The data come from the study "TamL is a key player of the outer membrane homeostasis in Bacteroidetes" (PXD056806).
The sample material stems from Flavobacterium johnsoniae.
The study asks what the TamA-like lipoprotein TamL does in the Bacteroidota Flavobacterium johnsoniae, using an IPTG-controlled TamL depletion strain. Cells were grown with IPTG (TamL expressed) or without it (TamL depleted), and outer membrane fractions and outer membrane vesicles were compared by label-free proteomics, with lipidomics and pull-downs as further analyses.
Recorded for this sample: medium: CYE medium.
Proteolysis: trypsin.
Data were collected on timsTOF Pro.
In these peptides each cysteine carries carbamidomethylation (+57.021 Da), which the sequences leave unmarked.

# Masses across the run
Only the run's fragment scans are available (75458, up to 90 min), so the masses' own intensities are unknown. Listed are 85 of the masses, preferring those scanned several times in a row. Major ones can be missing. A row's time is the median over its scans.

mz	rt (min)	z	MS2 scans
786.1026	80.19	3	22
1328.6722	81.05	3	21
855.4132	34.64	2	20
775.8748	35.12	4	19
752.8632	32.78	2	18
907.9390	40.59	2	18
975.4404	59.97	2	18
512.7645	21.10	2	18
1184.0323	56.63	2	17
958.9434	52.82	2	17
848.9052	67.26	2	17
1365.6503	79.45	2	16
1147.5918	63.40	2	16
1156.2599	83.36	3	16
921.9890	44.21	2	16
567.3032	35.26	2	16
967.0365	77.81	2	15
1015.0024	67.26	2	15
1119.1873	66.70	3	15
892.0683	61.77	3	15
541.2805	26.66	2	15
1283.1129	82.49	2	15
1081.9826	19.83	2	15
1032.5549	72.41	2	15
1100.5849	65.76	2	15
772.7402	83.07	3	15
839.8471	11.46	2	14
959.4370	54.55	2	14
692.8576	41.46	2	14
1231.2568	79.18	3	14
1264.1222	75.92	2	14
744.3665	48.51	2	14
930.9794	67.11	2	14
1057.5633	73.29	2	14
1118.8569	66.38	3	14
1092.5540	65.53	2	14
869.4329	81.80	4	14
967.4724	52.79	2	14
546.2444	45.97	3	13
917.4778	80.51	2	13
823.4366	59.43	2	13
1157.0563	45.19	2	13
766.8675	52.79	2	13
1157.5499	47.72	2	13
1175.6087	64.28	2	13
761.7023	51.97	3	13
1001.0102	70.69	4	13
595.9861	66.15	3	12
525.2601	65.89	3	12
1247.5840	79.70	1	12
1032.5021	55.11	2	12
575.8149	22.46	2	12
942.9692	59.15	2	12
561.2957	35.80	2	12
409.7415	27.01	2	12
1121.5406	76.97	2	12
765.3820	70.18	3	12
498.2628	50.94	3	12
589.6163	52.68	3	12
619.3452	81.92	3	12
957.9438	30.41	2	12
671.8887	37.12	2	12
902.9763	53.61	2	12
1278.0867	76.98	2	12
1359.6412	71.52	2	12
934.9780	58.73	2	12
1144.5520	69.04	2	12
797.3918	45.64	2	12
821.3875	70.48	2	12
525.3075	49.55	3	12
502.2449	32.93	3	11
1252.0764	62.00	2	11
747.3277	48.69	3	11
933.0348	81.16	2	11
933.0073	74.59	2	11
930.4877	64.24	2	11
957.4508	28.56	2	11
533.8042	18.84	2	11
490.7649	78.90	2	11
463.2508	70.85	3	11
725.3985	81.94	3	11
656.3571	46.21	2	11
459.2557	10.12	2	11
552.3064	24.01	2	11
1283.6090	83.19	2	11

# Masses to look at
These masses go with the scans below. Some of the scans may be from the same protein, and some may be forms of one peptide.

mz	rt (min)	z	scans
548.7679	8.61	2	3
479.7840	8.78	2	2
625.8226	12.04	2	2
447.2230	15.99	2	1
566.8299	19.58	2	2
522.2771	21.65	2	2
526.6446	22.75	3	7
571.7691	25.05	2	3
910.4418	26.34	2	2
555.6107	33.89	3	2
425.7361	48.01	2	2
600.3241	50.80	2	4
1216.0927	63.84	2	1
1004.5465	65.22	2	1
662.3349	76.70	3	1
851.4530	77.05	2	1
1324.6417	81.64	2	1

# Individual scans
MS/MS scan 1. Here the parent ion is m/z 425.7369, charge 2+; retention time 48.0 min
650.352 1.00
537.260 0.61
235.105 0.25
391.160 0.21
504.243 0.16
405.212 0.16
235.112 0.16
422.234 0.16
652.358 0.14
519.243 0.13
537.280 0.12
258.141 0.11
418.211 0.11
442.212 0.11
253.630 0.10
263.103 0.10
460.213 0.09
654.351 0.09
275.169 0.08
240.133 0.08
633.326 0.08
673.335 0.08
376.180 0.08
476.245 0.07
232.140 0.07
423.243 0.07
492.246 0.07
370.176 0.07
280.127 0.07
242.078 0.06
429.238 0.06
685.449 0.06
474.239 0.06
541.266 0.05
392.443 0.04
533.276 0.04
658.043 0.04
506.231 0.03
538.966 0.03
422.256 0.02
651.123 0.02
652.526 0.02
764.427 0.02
Leading candidate: SLIDFQK (confidence 0.95)
Ions assigned: 275.169 y2; 422.234 y3; 537.260 y4; 650.352 y5; 429.238 b4; 258.141 y2-NH3; 405.212 y3-NH3; 519.243 y4-H2O; 633.326 y5-NH3; 376.180 int IDF; 391.160 int DFQ; 504.243 int IDFQ

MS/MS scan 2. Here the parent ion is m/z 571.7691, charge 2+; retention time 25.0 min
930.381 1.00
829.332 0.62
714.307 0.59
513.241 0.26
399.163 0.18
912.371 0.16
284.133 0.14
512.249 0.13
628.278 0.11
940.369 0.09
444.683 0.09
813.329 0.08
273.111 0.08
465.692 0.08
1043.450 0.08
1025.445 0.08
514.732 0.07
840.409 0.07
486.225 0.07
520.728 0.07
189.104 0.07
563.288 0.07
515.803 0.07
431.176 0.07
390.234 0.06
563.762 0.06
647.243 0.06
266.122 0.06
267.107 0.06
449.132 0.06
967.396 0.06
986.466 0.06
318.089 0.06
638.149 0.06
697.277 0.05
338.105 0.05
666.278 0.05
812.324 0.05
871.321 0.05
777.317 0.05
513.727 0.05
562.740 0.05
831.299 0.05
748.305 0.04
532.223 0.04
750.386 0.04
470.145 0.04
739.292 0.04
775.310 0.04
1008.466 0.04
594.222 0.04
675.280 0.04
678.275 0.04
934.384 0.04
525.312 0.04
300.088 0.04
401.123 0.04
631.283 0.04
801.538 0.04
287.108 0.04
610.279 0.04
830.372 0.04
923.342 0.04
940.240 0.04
Leading candidate: VLTDSDLDQH (confidence 0.99)
Ions assigned: 284.133 y2; 399.163 y3; 512.249 y4; 714.307 y6; 829.332 y7; 930.381 y8; 465.692 y8++; 1043.450 y9; 631.283 b6; 267.107 y2-NH3; 697.277 y6-NH3; 912.371 y8-H2O; 1025.445 y9-H2O; 513.727 y9-NH3++; 431.176 int DSDL

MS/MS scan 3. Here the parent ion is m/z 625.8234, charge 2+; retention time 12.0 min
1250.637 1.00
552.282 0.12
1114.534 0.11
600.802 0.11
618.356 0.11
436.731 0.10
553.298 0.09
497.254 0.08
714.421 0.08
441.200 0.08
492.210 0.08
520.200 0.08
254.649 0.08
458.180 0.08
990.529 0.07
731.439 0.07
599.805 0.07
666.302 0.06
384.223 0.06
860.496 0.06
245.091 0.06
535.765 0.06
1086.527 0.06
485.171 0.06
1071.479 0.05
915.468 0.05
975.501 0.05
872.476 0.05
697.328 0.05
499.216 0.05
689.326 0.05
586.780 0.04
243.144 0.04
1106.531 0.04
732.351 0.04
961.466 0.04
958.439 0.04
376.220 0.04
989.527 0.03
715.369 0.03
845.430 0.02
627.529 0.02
Leading candidate: FNEELNKTQK (confidence 0.99)
Ions assigned: 376.220 y3; 618.356 y5; 731.439 y6; 860.496 y7; 989.527 y8; 552.282 y9++; 520.200 b4; 714.421 y6-NH3; 245.091 b2-NH3; 1086.527 b9-H2O; 492.210 a4; 1250.637 precursor

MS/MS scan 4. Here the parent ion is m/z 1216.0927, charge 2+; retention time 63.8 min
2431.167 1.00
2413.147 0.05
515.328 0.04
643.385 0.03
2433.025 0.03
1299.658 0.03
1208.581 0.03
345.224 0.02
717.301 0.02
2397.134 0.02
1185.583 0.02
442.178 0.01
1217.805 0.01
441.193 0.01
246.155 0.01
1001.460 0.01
Leading candidate: QQMAQFGQVNPSDEEVQGIVAR (confidence 0.60)
Ions assigned: 246.155 y2; 345.224 y3; 515.328 y5; 643.385 y6; 1299.658 y12; 441.193 b4-H2O; 442.178 b4-NH3; 717.301 b6-NH3; 2431.167 precursor

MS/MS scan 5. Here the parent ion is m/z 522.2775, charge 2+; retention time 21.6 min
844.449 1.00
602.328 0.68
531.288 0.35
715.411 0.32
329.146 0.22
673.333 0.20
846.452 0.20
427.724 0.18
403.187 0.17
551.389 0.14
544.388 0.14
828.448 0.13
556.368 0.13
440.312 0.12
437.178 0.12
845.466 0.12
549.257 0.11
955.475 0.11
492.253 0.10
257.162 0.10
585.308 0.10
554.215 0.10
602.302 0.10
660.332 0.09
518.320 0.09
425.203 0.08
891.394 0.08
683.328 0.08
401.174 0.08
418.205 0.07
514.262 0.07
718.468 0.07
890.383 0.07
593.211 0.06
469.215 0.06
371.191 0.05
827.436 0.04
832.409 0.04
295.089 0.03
Leading candidate: AQEIAIENR (confidence 0.99)
Ions assigned: 418.205 y3; 531.288 y4; 602.328 y5; 715.411 y6; 844.449 y7; 329.146 b3; 401.174 y3-NH3; 514.262 y4-NH3; 585.308 y5-NH3; 827.436 y7-NH3; 955.475 y8-NH3; 425.203 b4-NH3; 371.191 int QEI

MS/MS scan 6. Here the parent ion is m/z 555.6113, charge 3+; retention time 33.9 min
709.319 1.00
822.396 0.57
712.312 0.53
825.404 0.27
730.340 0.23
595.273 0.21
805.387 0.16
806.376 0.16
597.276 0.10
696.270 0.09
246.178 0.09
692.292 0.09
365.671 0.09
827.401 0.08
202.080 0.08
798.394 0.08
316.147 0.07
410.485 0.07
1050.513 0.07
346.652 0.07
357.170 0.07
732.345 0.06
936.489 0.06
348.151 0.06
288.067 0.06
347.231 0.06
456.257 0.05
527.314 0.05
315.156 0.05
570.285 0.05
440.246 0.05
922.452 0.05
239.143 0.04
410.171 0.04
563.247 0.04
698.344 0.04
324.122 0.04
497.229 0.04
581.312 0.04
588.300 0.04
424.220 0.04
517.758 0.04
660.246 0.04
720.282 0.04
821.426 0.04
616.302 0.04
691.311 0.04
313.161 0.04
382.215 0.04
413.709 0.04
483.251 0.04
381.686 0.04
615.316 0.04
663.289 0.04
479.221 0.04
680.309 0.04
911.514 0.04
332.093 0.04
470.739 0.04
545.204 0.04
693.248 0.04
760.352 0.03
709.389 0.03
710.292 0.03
Leading candidate: unknown

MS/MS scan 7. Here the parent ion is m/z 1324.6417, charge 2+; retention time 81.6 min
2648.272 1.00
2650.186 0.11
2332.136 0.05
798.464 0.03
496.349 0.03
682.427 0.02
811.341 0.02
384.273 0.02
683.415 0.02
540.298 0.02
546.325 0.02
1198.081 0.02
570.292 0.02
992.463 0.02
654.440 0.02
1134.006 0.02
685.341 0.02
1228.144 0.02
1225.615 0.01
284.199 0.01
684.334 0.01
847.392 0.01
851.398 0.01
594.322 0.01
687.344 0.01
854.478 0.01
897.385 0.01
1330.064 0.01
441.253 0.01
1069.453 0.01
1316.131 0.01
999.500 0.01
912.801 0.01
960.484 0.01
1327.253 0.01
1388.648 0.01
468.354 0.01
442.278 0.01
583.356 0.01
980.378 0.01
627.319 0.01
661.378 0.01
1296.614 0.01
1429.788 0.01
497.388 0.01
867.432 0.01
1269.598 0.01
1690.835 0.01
Leading candidate: ILGVIWDGSGFGNENEIYGGEFFK (confidence 0.90)
Ions assigned: 441.253 y3; 570.292 y4; 627.319 y5; 684.334 y6; 847.392 y7; 960.484 y8; 284.199 b3; 496.349 b5; 682.427 b6; 854.478 b8; 468.354 a5; 1316.131 precursor-NH3++; 2648.272 precursor

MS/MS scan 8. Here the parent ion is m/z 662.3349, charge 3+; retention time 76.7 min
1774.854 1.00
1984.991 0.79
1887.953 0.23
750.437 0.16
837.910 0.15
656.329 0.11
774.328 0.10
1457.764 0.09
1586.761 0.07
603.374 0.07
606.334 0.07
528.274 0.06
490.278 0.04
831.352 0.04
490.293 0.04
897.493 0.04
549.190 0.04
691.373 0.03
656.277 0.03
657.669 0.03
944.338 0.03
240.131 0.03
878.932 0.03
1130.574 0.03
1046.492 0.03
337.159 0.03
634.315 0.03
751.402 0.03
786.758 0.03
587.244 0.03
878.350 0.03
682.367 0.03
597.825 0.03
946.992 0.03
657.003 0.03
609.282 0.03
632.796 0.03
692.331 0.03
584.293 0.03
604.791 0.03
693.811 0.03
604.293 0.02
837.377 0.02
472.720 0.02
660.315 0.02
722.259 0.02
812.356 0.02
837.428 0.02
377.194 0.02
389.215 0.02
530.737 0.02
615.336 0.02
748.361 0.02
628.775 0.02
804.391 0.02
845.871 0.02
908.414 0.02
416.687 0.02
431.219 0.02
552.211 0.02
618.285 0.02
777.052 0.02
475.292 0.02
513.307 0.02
Leading candidate: PITSEMDGEKFFILTEK (confidence 0.99)
Ions assigned: 490.293 y4; 603.374 y5; 750.437 y6; 897.493 y7; 513.307 y8++; 606.334 y10++; 1586.761 y13; 1774.854 y15; 1887.953 y16; 528.274 b5; 774.328 b7; 831.352 b8; 618.285 b11++; 748.361 b13++; 597.825 y10-NH3++; 878.932 y15-H2O++; 609.282 b11-H2O++; 656.329 precursor-H2O+++; 1984.991 precursor; 475.292 int FILT

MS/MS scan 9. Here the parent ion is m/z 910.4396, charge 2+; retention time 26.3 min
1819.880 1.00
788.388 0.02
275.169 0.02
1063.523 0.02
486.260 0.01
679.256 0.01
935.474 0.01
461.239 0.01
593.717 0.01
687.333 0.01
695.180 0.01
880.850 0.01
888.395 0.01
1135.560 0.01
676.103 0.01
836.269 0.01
Leading candidate: IKEDAEAQFAQQADQK (confidence 0.90)
Ions assigned: 275.169 y2; 461.239 y4; 788.388 y7; 935.474 y8; 1063.523 y9; 486.260 b4

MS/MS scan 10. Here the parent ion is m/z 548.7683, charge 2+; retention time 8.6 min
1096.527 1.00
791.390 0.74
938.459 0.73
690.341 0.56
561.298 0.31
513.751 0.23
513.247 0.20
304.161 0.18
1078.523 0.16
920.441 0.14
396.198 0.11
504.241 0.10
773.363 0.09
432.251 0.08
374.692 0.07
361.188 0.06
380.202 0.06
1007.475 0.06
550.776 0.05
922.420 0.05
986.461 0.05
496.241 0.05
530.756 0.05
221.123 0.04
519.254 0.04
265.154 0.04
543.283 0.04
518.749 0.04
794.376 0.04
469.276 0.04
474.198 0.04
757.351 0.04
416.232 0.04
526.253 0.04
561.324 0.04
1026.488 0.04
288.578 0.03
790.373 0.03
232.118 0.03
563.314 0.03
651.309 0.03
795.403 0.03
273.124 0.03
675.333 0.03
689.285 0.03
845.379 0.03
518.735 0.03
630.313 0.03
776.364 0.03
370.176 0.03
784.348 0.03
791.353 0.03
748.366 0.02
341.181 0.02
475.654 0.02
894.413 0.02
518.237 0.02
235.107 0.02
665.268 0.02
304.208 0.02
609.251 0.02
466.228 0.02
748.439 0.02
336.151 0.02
Leading candidate: ASFTEEKER (confidence 0.99)
Ions assigned: 304.161 y2; 432.251 y3; 561.298 y4; 690.341 y5; 791.390 y6; 396.198 y6++; 938.459 y7; 513.247 y8++; 665.268 b6; 922.420 b8; 543.283 y4-H2O; 920.441 y7-H2O; 1007.475 y8-H2O; 504.241 y8-H2O++; 894.413 a8; 1096.527 precursor; 235.107 int SF; 513.751 y8++ iso1

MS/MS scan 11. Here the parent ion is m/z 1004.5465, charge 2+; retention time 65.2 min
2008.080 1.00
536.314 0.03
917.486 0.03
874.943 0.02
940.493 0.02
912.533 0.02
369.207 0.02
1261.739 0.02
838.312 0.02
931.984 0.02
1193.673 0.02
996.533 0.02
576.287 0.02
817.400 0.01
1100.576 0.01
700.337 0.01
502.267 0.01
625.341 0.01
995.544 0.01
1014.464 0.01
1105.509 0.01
Leading candidate: MSVALDTVKVENGKFEIK (confidence 0.60)
Ions assigned: 536.314 y4; 502.267 b5; 817.400 b8; 874.943 b16++; 700.337 b7-H2O; 995.544 precursor-H2O++; 2008.080 precursor

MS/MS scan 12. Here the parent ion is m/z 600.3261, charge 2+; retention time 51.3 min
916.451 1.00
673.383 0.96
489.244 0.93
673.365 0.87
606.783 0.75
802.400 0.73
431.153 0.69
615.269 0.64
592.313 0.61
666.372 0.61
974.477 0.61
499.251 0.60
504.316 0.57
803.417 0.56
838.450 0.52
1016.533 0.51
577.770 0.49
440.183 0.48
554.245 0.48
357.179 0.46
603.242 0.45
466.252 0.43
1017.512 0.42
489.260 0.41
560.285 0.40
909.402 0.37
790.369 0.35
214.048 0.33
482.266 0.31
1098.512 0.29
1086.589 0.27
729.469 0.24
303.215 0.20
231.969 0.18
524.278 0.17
Leading candidate: LAVNEIAPNMK (confidence 0.99)
Ions assigned: 489.244 y4; 560.285 y5; 673.365 y6; 802.400 y7; 916.451 y8; 499.251 y9-H2O++

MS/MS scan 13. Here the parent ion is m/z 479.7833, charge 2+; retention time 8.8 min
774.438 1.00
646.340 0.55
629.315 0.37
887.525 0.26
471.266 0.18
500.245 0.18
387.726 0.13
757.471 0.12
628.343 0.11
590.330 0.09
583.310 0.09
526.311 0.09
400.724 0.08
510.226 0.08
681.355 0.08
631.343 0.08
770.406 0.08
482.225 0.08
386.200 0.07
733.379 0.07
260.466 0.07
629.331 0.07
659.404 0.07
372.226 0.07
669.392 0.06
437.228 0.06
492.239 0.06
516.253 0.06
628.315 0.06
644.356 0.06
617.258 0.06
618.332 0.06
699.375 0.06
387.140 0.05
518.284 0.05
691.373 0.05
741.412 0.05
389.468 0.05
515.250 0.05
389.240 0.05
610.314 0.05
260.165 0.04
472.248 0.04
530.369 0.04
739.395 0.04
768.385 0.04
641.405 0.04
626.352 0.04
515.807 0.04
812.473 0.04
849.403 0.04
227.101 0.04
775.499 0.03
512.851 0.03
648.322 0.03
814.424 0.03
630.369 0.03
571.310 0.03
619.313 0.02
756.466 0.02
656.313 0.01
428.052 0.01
Leading candidate: AIKQEEIK (confidence 0.95)
Ions assigned: 389.240 y3; 518.284 y4; 646.340 y5; 774.438 y6; 387.726 y6++; 887.525 y7; 699.375 b6; 628.343 y5-H2O; 629.315 y5-NH3; 681.355 b6-H2O; 471.266 precursor-NH3++; 515.250 int KQEE

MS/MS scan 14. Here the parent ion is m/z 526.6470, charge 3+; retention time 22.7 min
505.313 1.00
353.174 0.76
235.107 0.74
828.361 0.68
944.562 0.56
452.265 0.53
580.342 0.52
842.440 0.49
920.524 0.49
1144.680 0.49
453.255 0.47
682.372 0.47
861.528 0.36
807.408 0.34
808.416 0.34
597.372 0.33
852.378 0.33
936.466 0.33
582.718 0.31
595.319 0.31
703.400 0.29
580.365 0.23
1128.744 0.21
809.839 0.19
Leading candidate: FIGKKVGDVVTVSTK (confidence 0.60)
Ions assigned: 453.255 y9++; 944.562 b9; 1144.680 b11

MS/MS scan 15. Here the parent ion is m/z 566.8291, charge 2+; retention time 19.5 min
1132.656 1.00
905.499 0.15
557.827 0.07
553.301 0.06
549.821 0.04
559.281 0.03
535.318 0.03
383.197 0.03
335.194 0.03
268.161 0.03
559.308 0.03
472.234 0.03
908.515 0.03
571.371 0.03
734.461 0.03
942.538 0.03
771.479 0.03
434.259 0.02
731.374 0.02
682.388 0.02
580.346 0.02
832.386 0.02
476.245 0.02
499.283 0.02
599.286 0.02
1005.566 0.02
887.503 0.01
Leading candidate: KVGDVVTVSTK (confidence 0.99)
Ions assigned: 335.194 y3; 434.259 y4; 535.318 y5; 268.161 y5++; 905.499 y9; 499.283 b5; 383.197 b4-NH3; 580.346 b6-H2O; 682.388 b7-NH3; 557.827 precursor-H2O++; 1132.656 precursor

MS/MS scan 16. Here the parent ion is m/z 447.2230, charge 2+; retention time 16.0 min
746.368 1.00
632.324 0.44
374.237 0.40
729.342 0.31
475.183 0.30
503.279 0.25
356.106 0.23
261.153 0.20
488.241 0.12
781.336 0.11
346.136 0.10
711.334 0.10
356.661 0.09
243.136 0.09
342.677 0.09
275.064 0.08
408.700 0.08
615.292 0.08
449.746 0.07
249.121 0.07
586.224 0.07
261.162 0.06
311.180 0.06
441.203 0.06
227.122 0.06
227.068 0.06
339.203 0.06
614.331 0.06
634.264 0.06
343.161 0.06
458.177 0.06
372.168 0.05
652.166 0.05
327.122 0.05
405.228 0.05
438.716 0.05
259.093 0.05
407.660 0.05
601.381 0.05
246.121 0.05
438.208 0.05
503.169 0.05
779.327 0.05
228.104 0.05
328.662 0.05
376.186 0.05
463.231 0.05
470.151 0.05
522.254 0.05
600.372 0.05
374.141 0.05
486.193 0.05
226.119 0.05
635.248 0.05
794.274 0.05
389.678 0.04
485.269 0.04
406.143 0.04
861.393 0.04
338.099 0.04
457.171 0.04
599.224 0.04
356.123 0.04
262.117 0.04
Relative to scan 3, this peptide measures about 357.20 Da lighter. Moved by the same mass: scan 3's y5 to 261.153 (y2 here), y6 to 374.237 (y3 here), y8 to 632.324 (y5 here).
Leading candidate: FNEELNK (confidence 0.99)
Ions assigned: 261.153 y2; 374.237 y3; 503.279 y4; 632.324 y5; 746.368 y6; 262.117 b2; 485.269 y4-H2O; 243.136 y4-H2O++; 615.292 y5-NH3; 729.342 y6-NH3; 503.169 b4-NH3; 438.208 precursor-H2O++; 259.093 int EE

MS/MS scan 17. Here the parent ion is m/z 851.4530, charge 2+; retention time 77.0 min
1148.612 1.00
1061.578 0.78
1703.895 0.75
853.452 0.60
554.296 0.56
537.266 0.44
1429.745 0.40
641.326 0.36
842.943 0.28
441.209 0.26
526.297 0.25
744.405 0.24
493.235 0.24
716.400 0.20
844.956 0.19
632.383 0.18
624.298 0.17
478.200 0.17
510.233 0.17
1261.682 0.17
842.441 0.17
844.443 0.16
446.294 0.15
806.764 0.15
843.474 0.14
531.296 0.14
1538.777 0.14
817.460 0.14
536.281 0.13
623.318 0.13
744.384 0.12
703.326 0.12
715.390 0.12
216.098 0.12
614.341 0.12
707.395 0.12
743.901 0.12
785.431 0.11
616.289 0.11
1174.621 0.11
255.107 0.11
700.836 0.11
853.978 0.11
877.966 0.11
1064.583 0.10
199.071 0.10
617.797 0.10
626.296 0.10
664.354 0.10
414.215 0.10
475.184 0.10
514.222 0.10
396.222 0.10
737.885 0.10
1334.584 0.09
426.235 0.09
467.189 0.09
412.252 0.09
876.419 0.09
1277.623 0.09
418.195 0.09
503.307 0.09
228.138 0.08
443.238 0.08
Leading candidate: NTGPALSPFNAWVLSK (confidence 0.99)
Ions assigned: 446.294 y4; 632.383 y5; 817.460 y7; 1061.578 y9; 531.296 y9++; 1148.612 y10; 1261.682 y11; 715.390 y13++; 743.901 y14++; 216.098 b2; 441.209 b5; 554.296 b6; 641.326 b7; 785.431 y15-H2O++; 199.071 b2-NH3; 255.107 b3-H2O; 536.281 b6-H2O; 537.266 b6-NH3; 623.318 b7-H2O; 624.298 b7-NH3; 1538.777 b15-NH3; 526.297 a6; 842.441 precursor-H2O++; 842.943 precursor-NH3++; 616.289 int PFNAW

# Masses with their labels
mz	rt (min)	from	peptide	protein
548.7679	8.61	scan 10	ASFTEEKER	metZ
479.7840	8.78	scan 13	AIKQEEIK	Trigger factor, N-terminal domain protein (A5FJ86)
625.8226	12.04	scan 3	FNEELNKTQK	DUF4369 domain-containing protein (A0A1M5QN41)
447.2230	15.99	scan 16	FNEELNK	DUF4369 domain-containing protein (A0A1M5QN41)
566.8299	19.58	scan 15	KVGDVVTVSTK	Trigger factor, N-terminal domain protein (A5FJ86)
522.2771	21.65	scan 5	AQEIAIENR	Acetyl-CoA carboxylase, carboxyltransferase component (A0A1M7BET7)
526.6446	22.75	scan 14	FIGKKVGDVVTVSTK (uncertain)	a variant or close relative of Trigger factor, N-terminal domain protein (A5FJ86), if the peptide is right
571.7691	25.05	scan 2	VLTDSDLDQH	Integral membrane protein TerC (A5FHE0)
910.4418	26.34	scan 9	IKEDAEAQFAQQADQK	Trigger factor, N-terminal domain protein (A5FJ86)
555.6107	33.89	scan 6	unknown	-
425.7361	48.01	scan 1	SLIDFQK	DUF4369 domain-containing protein (A0A1M5QN41)
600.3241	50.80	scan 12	LAVNEIAPNMK	Carbamoyltransferase (A5FCZ2)
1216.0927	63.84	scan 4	QQMAQFGQVNPSDEEVQGIVAR (uncertain)	Trigger factor, N-terminal domain protein (A5FJ86), if the peptide is right
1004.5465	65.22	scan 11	MSVALDTVKVENGKFEIK (uncertain)	DUF4369 domain-containing protein (A0A1M5QN41), if the peptide is right
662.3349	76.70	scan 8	PITSEMDGEKFFILTEK	Integral membrane protein TerC (A5FHE0)
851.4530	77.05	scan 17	NTGPALSPFNAWVLSK	metZ
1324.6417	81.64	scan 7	ILGVIWDGSGFGNENEIYGGEFFK	Carbamoyltransferase (A5FCZ2)

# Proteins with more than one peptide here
- Scans 1, 3 and 16: 3 peptides of DUF4369 domain-containing protein (SAMN05444388_107100, A0A1M5QN41). These scans cover residues 123-139 of its 253 residues. Scan 11 may belong here too.
- Scans 2 and 8: 2 peptides of Integral membrane protein TerC (Fjoh_2343, A5FHE0). These scans cover residues 180-196 and 315-324 of its 324 residues.
- Scans 7 and 12: 2 peptides of Carbamoyltransferase (Fjoh_3910, A5FCZ2). These scans cover residues 295-305 and 513-536 of its 756 residues.
- Scans 9, 13 and 15: 3 peptides of Trigger factor, N-terminal domain protein (Fjoh_1701, A5FJ86). These scans cover residues 61-68, 199-209 and 275-290 of its 440 residues. Scans 4 and 14 may belong here too.
- Scans 10 and 17: 2 peptides of O-succinylhomoserine sulfhydrylase (metZ, A5FJU8). These scans cover residues 45-53 and 237-252 of its 390 residues.